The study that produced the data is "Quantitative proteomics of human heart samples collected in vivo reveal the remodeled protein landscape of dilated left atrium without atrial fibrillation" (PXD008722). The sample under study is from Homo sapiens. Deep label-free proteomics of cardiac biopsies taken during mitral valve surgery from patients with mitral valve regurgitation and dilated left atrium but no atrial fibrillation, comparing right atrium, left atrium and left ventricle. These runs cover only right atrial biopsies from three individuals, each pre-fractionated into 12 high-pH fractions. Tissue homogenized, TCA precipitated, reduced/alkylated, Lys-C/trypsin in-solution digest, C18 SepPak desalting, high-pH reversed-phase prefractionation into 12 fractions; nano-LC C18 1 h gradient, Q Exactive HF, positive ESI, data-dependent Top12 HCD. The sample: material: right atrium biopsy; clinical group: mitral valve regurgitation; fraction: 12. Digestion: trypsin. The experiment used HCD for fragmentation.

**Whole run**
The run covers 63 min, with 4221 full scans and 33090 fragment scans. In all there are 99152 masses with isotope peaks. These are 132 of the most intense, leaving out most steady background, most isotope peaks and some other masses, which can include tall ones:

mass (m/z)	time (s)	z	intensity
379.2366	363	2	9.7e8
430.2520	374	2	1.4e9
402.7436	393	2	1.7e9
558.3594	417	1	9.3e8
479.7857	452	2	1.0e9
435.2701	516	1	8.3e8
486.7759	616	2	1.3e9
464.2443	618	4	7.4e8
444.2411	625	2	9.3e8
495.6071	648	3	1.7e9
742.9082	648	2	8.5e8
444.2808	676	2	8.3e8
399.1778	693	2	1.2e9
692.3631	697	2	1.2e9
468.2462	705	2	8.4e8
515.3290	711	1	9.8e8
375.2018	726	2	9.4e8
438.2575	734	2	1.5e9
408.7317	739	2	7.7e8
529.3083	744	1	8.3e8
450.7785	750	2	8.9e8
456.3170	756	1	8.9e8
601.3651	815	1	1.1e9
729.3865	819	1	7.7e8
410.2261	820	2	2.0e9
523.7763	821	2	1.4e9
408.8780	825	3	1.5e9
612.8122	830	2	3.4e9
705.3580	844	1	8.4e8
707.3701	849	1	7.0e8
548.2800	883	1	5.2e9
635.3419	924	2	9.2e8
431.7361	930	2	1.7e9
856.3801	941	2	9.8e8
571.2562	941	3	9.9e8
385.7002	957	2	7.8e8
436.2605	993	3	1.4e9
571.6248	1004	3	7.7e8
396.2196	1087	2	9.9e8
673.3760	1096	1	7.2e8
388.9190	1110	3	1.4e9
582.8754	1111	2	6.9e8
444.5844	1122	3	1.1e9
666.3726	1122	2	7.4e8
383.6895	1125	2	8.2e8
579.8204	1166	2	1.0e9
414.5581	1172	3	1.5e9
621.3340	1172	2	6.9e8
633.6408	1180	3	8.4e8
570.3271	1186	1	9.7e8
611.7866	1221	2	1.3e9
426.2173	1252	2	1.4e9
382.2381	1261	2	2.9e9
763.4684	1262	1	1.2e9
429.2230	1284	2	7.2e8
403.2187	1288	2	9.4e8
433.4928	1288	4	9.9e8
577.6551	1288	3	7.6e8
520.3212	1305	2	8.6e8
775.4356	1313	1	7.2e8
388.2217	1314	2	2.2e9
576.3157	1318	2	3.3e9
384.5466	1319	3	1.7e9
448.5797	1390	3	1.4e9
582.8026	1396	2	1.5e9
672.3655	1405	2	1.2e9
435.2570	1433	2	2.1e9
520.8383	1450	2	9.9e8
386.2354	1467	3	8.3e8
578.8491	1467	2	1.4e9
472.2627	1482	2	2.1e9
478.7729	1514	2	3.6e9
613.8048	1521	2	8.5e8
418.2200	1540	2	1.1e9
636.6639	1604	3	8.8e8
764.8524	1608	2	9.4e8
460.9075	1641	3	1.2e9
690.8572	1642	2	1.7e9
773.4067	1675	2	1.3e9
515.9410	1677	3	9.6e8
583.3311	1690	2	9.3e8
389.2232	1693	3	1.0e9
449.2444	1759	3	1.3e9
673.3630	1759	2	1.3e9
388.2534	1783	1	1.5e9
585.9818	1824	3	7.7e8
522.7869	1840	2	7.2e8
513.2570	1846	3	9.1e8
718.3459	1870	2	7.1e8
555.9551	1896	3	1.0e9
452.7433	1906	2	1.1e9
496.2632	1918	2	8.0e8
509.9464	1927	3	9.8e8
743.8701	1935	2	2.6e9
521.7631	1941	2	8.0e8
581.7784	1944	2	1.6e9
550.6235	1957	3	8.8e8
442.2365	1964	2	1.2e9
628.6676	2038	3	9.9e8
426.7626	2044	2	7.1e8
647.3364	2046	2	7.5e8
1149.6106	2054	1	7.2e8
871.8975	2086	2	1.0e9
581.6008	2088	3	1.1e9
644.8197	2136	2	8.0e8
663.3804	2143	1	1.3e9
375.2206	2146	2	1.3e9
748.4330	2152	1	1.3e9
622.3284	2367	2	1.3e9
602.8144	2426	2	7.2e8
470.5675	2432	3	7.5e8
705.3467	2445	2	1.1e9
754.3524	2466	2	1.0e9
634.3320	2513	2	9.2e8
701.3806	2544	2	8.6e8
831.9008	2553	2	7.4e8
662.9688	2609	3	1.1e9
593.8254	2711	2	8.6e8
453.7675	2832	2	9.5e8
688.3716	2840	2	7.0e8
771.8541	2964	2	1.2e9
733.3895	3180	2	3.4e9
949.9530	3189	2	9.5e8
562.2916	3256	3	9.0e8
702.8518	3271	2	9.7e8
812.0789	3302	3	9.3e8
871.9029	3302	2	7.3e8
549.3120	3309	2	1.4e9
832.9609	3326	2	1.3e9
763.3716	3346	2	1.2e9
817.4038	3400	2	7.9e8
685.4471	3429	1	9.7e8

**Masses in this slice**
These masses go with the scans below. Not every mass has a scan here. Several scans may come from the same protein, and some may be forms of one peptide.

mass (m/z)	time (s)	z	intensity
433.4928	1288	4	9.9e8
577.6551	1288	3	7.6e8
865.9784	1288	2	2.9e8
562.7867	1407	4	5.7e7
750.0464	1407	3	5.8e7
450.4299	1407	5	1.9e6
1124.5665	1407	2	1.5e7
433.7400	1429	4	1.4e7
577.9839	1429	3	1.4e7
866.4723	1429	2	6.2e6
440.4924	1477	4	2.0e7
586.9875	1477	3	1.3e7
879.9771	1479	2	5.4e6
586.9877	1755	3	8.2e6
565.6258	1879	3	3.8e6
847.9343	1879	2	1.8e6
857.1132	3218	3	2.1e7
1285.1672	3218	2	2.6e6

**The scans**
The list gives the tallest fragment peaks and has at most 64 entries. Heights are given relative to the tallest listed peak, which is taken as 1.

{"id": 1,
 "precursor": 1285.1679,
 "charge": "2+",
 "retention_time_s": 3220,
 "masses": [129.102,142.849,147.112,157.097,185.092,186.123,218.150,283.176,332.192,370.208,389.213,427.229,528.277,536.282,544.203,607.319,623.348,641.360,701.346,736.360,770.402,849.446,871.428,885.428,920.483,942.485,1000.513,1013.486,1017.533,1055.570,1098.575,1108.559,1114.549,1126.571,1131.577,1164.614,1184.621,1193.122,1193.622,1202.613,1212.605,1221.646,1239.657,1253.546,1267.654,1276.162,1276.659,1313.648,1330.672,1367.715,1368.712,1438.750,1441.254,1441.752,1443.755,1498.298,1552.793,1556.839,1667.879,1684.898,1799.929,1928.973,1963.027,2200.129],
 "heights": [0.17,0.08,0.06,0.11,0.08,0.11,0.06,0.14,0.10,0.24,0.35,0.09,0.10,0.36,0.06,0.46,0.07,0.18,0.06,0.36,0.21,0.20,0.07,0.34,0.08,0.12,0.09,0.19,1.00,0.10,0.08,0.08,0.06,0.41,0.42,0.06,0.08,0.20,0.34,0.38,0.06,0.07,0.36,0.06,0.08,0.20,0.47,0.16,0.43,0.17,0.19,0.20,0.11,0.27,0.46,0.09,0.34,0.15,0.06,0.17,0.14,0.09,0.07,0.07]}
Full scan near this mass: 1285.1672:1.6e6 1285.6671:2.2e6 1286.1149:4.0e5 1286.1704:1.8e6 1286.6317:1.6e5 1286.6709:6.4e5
First choice: SPGKGTLEDQIIQANPALEAFGNAK (99%)
Source protein: Myosin-7 (MYH7, P12883)
Assigned peaks:
129.102 → y1-18
147.112 → y1
157.097 → a2
185.092 → b2
186.123 → GK internal
218.150 → y2
283.176 → PGK internal
332.192 → y3
370.208 → b4
389.213 → y4
427.229 → b5
528.277 → b6
536.282 → y5
607.319 → y6
623.348 → b7-18
641.360 → b7
736.360 → y7
770.402 → b8
849.446 → y8
885.428 → b9
920.483 → y9
1000.513 → y10-17
1013.486 → b10
1017.533 → y10
1098.575 → a11
1108.559 → b11-18
1114.549 → y11-17
1126.571 → b11
1131.577 → y11
1164.614 → y22^2
1193.122 → y23^2
1193.622 → y23^2 13C
1202.613 → y12
1221.646 → b12-18
1239.657 → b12
1276.162 → prec-18^2
1276.659 → prec-17^2
1313.648 → y13-17
1330.672 → y13
1367.715 → b13
1368.712 → b13 13C
1438.750 → b14
1443.755 → y14
1552.793 → b15
1556.839 → y15
1667.879 → y16-17
1684.898 → y16
1799.929 → y17
1928.973 → y18
2200.129 → y21

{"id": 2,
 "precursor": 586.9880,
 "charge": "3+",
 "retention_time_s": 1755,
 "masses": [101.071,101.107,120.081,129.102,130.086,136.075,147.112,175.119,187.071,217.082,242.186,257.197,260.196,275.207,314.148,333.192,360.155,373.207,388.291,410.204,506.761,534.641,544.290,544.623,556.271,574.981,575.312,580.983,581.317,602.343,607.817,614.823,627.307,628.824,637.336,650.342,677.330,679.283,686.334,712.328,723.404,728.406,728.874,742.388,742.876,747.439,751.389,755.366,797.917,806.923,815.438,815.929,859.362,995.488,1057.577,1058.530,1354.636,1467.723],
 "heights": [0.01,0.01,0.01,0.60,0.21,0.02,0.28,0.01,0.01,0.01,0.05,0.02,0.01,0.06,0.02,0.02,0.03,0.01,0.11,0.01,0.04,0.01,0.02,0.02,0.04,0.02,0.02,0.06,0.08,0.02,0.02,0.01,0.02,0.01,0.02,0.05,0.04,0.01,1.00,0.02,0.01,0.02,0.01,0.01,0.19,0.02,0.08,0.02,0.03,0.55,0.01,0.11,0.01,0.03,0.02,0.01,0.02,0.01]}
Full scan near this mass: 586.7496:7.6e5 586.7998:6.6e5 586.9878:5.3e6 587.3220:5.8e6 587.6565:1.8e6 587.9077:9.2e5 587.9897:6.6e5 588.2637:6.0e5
First choice: [+27.9949]-ERLEAQTRPFDLKK (65%)
Source protein: Myosin-7 (MYH7, P12883), if the peptide is right
Assigned peaks:
101.071 → imm. Q
101.107 → imm. K
120.081 → imm. F
129.102 → y1-18
130.086 → y1-17
147.112 → y1
242.186 → LK internal
257.197 → y2-18
275.207 → y2
314.148 → b2
360.155 → PFD internal
388.291 → y3
410.204 → b3-17
506.761 → b8^2
534.641 → y13^3
556.271 → b4
580.983 → prec-18^3
581.317 → prec-17^3
602.343 → y10^2
627.307 → b5
628.824 → b10^2
677.330 → b11-18^2
686.334 → b11^2
723.404 → y12^2
742.876 → b12^2
747.439 → y6
755.366 → b6
797.917 → b13-18^2
806.923 → b13^2
995.488 → b8-17
1354.636 → b11-17
1467.723 → b12-17

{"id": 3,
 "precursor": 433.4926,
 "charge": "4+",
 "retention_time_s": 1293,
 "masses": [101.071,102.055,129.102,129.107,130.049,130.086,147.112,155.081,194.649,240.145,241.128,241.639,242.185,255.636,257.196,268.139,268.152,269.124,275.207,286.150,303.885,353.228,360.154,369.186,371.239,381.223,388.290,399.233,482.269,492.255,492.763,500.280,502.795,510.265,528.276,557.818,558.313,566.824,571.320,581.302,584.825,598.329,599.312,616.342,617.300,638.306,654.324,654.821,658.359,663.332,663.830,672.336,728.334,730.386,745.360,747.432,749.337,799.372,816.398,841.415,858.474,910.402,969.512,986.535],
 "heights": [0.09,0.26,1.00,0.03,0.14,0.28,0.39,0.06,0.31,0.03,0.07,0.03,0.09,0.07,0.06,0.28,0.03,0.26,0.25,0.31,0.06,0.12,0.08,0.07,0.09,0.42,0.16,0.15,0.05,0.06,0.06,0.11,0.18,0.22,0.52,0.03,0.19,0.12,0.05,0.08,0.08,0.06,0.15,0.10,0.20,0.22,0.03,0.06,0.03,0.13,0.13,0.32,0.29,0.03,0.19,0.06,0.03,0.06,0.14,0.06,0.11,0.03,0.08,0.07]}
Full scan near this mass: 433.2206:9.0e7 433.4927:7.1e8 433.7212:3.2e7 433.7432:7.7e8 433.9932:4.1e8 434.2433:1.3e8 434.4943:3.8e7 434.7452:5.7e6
First choice: ERLEAQTRPFDLKK (99%)
Source protein: Myosin-7 (MYH7, P12883)
Assigned peaks:
101.071 → imm. Q
102.055 → a1
129.102 → y1-18
130.086 → y1-17
147.112 → y1
194.649 → y3^2
242.185 → LK internal
255.636 → b4-18^2
257.196 → y2-18
268.139 → b2-18
269.124 → b2-17
275.207 → y2
286.150 → b2
360.154 → PFD internal
371.239 → a3
381.223 → b3-18
388.290 → y3
399.233 → b3
492.763 → b8^2
500.280 → a4
502.795 → y8^2
510.265 → b4-18
528.276 → b4
557.818 → y9-18^2
558.313 → y9-17^2
566.824 → y9^2
571.320 → a5
581.302 → b5-18
599.312 → b5
663.332 → b11-18^2
663.830 → b11-18^2 13C
672.336 → b11^2
747.432 → y6

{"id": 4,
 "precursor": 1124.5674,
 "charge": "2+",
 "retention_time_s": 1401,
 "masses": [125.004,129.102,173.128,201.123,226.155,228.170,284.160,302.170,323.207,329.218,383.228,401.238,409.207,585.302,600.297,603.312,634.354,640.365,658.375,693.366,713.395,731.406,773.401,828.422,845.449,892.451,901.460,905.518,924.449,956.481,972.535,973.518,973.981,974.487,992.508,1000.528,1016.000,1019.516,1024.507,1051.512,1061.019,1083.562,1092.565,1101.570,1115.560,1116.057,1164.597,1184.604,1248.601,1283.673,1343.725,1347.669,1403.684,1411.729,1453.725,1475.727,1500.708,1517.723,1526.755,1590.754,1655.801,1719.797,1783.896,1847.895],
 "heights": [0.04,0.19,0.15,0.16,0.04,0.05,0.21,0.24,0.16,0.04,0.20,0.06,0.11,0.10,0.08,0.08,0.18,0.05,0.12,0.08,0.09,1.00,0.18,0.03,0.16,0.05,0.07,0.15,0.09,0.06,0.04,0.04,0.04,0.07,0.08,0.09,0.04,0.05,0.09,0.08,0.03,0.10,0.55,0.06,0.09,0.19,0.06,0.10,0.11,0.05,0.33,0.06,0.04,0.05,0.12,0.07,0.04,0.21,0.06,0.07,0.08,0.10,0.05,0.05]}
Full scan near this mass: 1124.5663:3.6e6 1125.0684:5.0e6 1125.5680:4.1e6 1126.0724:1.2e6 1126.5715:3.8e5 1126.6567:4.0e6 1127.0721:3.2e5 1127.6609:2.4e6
First choice: TVTVKEDQVM[+15.9949]QQNPPKFDK (99%)
Source protein: Myosin-7 (MYH7, P12883)
Assigned peaks:
129.102 → y1-18
173.128 → a2
201.123 → b2
226.155 → PK internal
228.170 → VK internal
284.160 → b3-18
302.170 → b3
323.207 → PPK internal
329.218 → TVK internal
383.228 → b4-18
401.238 → b4
409.207 → y3
585.302 → PPKFD internal
634.354 → y5
640.365 → b6-18
658.375 → b6
713.395 → y6-18
731.406 → y6
773.401 → b7
828.422 → y7-17
845.449 → y7
892.451 → y15-64^2
901.460 → b8
924.449 → y15^2
956.481 → y8-17
972.535 → a9
973.981 → y16^2
974.487 → y16^2 13C
992.508 → y17-64^2
1000.528 → b9
1016.000 → y17-17^2
1024.507 → y17^2
1051.512 → b18^2
1083.562 → y9-18
1092.565 → prec-64^2
1101.570 → y9
1115.560 → prec-18^2
1116.057 → prec-17^2
1184.604 → y10-64
1248.601 → y10
1283.673 → y11-64
1347.669 → y11
1403.684 → b12
1411.729 → y12-64
1453.725 → b13-64
1475.727 → y12
1500.708 → b13-17
1517.723 → b13
1526.755 → y13-64
1590.754 → y13
1655.801 → y14-64
1719.797 → y14
1783.896 → y15-64
1847.895 → y15

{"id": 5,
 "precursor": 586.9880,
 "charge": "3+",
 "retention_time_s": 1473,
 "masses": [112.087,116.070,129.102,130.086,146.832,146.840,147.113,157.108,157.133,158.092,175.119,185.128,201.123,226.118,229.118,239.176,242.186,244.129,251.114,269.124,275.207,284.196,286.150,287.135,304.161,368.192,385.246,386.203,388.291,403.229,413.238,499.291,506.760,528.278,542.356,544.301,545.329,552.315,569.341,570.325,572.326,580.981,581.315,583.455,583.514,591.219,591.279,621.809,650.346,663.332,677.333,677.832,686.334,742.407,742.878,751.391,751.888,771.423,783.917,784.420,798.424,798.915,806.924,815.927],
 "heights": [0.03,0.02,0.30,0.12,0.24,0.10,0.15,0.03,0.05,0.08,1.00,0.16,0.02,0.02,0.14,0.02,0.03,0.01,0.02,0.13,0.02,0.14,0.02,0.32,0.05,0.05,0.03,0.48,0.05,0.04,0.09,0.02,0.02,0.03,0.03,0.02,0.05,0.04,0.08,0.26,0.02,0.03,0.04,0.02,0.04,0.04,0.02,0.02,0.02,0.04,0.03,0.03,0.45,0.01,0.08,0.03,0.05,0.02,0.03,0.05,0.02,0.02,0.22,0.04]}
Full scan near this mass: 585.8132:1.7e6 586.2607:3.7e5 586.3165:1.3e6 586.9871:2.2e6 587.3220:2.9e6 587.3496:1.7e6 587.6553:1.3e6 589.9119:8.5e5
First choice: ERLEAQT[+27.9949]RPFDLKK (35%)
Source protein: Myosin-7 (MYH7, P12883), if the peptide is right
Assigned peaks:
112.087 → imm. R-17
129.102 → y1-18
130.086 → y1-17
147.113 → y1
269.124 → b2-17
275.207 → y2
286.150 → b2
388.291 → y3
506.760 → b8^2
528.278 → b4
580.981 → prec-18^3
581.315 → prec-17^3
677.333 → b11-18^2
677.832 → b11-18^2 13C
686.334 → b11^2
742.878 → b12^2
806.924 → b13^2

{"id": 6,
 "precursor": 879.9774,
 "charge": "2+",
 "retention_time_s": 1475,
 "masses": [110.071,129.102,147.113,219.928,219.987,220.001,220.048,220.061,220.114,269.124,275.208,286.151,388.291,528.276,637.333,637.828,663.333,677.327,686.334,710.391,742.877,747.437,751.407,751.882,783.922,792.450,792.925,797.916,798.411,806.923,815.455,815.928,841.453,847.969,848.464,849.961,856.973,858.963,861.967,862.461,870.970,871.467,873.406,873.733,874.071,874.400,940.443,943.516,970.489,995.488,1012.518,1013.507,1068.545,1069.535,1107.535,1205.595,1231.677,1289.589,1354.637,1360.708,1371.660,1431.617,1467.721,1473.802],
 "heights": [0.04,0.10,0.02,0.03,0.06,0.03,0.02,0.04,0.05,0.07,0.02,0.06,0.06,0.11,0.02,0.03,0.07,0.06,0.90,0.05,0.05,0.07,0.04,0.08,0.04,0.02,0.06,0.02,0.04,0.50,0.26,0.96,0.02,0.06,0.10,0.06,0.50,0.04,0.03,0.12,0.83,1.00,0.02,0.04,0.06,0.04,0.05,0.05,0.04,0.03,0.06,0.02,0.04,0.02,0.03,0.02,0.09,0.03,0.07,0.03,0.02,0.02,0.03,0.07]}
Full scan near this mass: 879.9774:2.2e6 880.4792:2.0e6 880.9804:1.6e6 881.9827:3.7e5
Relative to scan 3, the neutral mass is about 28.00 Da heavier. Recurring here: that scan's b2, b4, y1, y2, y3 and y6. Moved by the same mass, divided by the ion's charge: scan 3's b11^2 to 686.334.
First choice: ERLEAQT[+27.9949]RPFDLKK (85%)
Source protein: Myosin-7 (MYH7, P12883)
Assigned peaks:
129.102 → y1-18
147.113 → y1
269.124 → b2-17
275.208 → y2
286.151 → b2
388.291 → y3
528.276 → b4
677.327 → b11-18^2
686.334 → b11^2
742.877 → b12^2
747.437 → y6
797.916 → b13-18^2
798.411 → b13-17^2
806.923 → b13^2
815.455 → y13^2
870.970 → prec-18^2
871.467 → prec-17^2
995.488 → b8-17
1012.518 → b8
1231.677 → y10
1354.637 → b11-17
1360.708 → y11
1371.660 → b11
1467.721 → b12-17
1473.802 → y12

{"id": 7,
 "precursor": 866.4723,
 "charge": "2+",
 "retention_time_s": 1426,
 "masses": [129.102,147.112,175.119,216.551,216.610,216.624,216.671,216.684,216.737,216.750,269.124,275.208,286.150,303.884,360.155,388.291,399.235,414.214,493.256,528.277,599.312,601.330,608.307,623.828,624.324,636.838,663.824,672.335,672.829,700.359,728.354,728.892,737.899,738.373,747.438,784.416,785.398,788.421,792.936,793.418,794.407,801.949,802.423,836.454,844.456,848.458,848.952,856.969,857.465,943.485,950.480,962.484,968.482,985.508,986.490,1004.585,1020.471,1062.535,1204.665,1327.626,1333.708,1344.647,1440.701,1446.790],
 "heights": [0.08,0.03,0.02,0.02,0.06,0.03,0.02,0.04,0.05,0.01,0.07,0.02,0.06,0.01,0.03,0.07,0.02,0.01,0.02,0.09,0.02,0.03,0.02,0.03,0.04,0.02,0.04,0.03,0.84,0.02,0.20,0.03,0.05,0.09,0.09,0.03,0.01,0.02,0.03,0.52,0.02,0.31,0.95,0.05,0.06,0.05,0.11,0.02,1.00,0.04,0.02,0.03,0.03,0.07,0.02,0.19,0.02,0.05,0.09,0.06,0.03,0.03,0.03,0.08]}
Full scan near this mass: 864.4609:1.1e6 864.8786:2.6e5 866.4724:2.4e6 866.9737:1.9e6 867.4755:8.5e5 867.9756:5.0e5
Against scan 3, this peptide measures about 0.99 Da heavier. The peaks in common include that scan's b2, b3, b4, b5, y1, y2, y3 and y6. Shifted by that mass, divided by the ion's charge: that scan's b8^2 to 493.256, b11^2 to 672.829.
First choice: ERLEAQ[+0.9840]TRPFDLKK (99%)
Source protein: Myosin-7 (MYH7, P12883)
Assigned peaks:
129.102 → y1-18
147.112 → y1
269.124 → b2-17
275.208 → y2
286.150 → b2
360.155 → PFD internal
388.291 → y3
399.235 → b3
493.256 → b8^2
528.277 → b4
599.312 → b5
601.330 → PFDLK internal
663.824 → b11-18^2
672.829 → b11^2
700.359 → a6
728.354 → b6
747.438 → y6
784.416 → b13-18^2
793.418 → b13^2
801.949 → y13^2
857.465 → prec-18^2
968.482 → b8-17
985.508 → b8
1004.585 → y8
1204.665 → y10
1327.626 → b11-17
1333.708 → y11
1344.647 → b11
1440.701 → b12-17
1446.790 → y12

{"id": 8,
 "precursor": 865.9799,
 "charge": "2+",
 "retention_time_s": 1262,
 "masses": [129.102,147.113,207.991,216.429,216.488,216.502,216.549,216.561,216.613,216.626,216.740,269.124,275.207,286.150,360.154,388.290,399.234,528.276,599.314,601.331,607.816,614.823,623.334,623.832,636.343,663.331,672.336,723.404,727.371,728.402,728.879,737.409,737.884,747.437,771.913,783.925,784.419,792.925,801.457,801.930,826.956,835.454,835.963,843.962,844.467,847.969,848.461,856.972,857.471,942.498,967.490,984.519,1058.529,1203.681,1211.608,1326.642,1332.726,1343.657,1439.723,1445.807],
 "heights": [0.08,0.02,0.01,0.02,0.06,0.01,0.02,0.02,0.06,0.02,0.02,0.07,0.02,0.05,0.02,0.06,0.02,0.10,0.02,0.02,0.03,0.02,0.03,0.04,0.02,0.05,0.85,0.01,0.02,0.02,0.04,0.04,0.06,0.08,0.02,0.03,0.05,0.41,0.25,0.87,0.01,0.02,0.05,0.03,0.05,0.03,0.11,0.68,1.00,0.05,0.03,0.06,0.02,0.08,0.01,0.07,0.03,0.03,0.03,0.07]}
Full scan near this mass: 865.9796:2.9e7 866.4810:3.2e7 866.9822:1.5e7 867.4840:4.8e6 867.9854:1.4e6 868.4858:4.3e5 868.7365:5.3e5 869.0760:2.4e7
The same neutral mass as scan 3, in a different charge state. Shared peaks include that scan's b3, b4, b5, b11^2, y1, y2, y3 and y6.
First choice: ERLEAQTRPFDLKK (99%)
Source protein: Myosin-7 (MYH7, P12883)
Assigned peaks:
129.102 → y1-18
147.113 → y1
269.124 → b2-17
275.207 → y2
286.150 → b2
360.154 → PFD internal
388.290 → y3
399.234 → b3
528.276 → b4
599.314 → b5
601.331 → PFDLK internal
614.823 → b10^2
663.331 → b11-18^2
672.336 → b11^2
723.404 → y12^2
727.371 → b6
728.879 → b12^2
747.437 → y6
783.925 → b13-18^2
784.419 → b13-17^2
792.925 → b13^2
801.457 → y13^2
856.972 → prec-18^2
857.471 → prec-17^2
967.490 → b8-17
984.519 → b8
1203.681 → y10
1211.608 → b10-17
1326.642 → b11-17
1332.726 → y11
1343.657 → b11
1439.723 → b12-17
1445.807 → y12

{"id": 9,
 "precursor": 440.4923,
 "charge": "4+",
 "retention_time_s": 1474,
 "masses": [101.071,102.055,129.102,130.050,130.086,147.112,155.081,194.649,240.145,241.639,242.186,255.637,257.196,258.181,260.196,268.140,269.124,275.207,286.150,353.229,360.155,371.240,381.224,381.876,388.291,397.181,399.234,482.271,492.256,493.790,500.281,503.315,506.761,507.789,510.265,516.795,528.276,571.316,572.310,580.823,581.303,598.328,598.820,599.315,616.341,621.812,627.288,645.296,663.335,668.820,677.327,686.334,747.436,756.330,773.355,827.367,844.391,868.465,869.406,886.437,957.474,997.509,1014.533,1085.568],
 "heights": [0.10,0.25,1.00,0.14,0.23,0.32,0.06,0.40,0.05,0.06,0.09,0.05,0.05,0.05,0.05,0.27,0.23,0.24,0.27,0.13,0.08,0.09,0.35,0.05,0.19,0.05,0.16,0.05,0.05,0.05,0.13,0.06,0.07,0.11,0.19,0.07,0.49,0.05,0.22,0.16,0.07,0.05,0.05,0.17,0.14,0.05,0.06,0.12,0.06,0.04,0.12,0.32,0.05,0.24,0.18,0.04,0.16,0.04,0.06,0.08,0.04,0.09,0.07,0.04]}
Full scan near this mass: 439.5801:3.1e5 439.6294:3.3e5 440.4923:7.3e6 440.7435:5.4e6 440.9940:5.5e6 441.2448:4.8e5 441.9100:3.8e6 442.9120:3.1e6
The same neutral mass as scan 6, at another charge and at about the same time. Shared peaks include scan 6's b2, b4, b11^2, y1, y2, y3 and y6.
First choice: ERLEAQT[+27.9949]RPFDLKK (85%)
Source protein: Myosin-7 (MYH7, P12883)
Assigned peaks:
101.071 → imm. Q
102.055 → a1
129.102 → y1-18
130.086 → y1-17
147.112 → y1
194.649 → y3^2
242.186 → LK internal
255.637 → b4-18^2
257.196 → y2-18
258.181 → y2-17
268.140 → b2-18
269.124 → b2-17
275.207 → y2
286.150 → b2
360.155 → PFD internal
371.240 → a3
381.224 → b3-18
388.291 → y3
399.234 → b3
500.281 → a4
503.315 → y4
506.761 → b8^2
507.789 → y8-18^2
510.265 → b4-18
516.795 → y8^2
528.276 → b4
571.316 → a5
572.310 → y9-17^2
580.823 → y9^2
581.303 → b5-18
599.315 → b5
616.341 → y10^2
677.327 → b11-18^2
686.334 → b11^2
747.436 → y6

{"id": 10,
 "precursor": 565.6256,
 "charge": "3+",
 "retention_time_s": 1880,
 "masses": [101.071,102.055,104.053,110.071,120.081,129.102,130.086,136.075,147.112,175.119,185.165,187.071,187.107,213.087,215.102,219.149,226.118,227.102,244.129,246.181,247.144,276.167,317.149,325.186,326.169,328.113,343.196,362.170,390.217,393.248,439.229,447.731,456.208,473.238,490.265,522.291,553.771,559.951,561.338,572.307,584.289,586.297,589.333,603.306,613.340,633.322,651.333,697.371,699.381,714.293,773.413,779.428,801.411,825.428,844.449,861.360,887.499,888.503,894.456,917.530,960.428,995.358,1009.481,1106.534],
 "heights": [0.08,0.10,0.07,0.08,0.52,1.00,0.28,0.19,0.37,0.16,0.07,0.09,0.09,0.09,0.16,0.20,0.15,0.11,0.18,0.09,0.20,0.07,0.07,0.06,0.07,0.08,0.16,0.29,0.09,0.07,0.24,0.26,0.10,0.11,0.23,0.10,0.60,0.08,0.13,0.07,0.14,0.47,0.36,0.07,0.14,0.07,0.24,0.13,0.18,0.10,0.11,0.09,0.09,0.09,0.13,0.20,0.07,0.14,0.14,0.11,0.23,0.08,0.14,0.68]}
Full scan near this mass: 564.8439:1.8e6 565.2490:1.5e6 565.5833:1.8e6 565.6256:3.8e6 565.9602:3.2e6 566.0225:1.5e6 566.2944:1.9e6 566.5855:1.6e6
First choice: KDVFVPDDKQ[+0.9840]EFVK (99%)
Source protein: Myosin-7 (MYH7, P12883)
Assigned peaks:
102.055 → imm. E
120.081 → imm. F
129.102 → y1-18
130.086 → y1-17
147.112 → y1
187.107 → DV-28 internal
213.087 → PD internal
215.102 → DV internal
219.149 → VF-28 internal
226.118 → b2-18
227.102 → b2-17
244.129 → b2
246.181 → y2
247.144 → VF internal
325.186 → b3-18
326.169 → y5^2
328.113 → PDD internal
343.196 → b3
362.170 → DVF internal
390.217 → y6^2
393.248 → y3
447.731 → y7^2
456.208 → PDDK internal
473.238 → b4-17
490.265 → b4
522.291 → y4
553.771 → y9^2
559.951 → prec-17^3
561.338 → a5
572.307 → b5-17
589.333 → b5
603.306 → y10^2
633.322 → y5-18
651.333 → y5
714.293 → PDDKQ[+0.9840]E internal
773.413 → a7
779.428 → y6
801.411 → b7
894.456 → y7
1009.481 → y8
1106.534 → y9

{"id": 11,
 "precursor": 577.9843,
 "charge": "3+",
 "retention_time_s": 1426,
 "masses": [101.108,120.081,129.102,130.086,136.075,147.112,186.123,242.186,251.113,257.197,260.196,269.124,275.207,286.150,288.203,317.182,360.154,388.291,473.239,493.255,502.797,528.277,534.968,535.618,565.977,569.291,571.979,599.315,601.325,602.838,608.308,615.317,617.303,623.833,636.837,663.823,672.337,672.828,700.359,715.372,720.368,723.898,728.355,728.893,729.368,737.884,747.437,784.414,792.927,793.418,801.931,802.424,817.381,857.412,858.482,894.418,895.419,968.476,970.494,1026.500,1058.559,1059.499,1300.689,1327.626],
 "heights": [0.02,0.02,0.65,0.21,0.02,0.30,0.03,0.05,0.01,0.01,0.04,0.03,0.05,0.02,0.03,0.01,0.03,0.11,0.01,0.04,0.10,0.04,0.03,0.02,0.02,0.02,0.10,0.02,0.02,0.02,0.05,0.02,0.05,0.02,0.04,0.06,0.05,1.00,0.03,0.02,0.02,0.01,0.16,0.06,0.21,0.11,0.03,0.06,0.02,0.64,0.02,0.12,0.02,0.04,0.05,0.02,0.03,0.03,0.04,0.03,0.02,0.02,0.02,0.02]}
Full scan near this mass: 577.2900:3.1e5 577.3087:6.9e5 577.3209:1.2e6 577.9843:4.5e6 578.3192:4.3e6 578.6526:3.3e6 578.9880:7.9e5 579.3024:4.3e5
The same neutral mass as scan 7, at another charge and at about the same time. The peaks in common include that scan's b6, b8^2, b11^2, b13^2, y1, y2, y3 and y6.
First choice: ERLEAQ[+0.9840]TRPFDLKK (99%)
Source protein: Myosin-7 (MYH7, P12883)
Assigned peaks:
101.108 → imm. K
120.081 → imm. F
129.102 → y1-18
130.086 → y1-17
147.112 → y1
242.186 → LK internal
257.197 → y2-18
269.124 → b2-17
275.207 → y2
286.150 → b2
317.182 → y5-17^2
360.154 → PFD internal
388.291 → y3
473.239 → PFDL internal
493.255 → b8^2
502.797 → y8^2
528.277 → b4
534.968 → y13^3
571.979 → prec-18^3
599.315 → b5
602.838 → y10^2
615.317 → b10^2
663.823 → b11-18^2
672.828 → b11^2
700.359 → a6
720.368 → b12-18^2
723.898 → y12^2
728.355 → b6
729.368 → b12^2
747.437 → y6
784.414 → b13-18^2
793.418 → b13^2
968.476 → b8-17
1327.626 → b11-17

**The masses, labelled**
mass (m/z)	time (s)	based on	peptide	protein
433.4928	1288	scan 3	ERLEAQTRPFDLKK	MYH7
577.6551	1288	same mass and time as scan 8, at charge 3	ERLEAQTRPFDLKK	MYH7
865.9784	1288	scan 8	ERLEAQTRPFDLKK	MYH7
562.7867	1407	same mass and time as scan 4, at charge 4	TVTVKEDQVM[+15.9949]QQNPPKFDK	MYH7
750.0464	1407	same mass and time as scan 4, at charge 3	TVTVKEDQVM[+15.9949]QQNPPKFDK	MYH7
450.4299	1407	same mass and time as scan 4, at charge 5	TVTVKEDQVM[+15.9949]QQNPPKFDK	MYH7
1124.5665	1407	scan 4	TVTVKEDQVM[+15.9949]QQNPPKFDK	MYH7
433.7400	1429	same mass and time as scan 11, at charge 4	ERLEAQ[+0.9840]TRPFDLKK	MYH7
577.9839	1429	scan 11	ERLEAQ[+0.9840]TRPFDLKK	MYH7
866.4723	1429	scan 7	ERLEAQ[+0.9840]TRPFDLKK	MYH7
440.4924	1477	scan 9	ERLEAQT[+27.9949]RPFDLKK	MYH7
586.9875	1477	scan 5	ERLEAQT[+27.9949]RPFDLKK (only a guess)	MYH7, if the peptide is right
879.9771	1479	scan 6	ERLEAQT[+27.9949]RPFDLKK	MYH7
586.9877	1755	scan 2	[+27.9949]-ERLEAQTRPFDLKK (uncertain)	MYH7, if the peptide is right
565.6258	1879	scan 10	KDVFVPDDKQ[+0.9840]EFVK	MYH7
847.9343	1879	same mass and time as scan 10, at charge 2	KDVFVPDDKQ[+0.9840]EFVK	MYH7
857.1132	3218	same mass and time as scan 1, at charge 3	SPGKGTLEDQIIQANPALEAFGNAK	MYH7
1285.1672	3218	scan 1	SPGKGTLEDQIIQANPALEAFGNAK	MYH7

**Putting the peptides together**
- Scans 1, 3, 4, 6, 7, 8, 9, 10 and 11: 4 peptides of Myosin-7 (MYH7, P12883). These scans cover residues 22-48, 68-86 and 210-234 of its 1935 residues. Scans 2 and 5 may belong here too.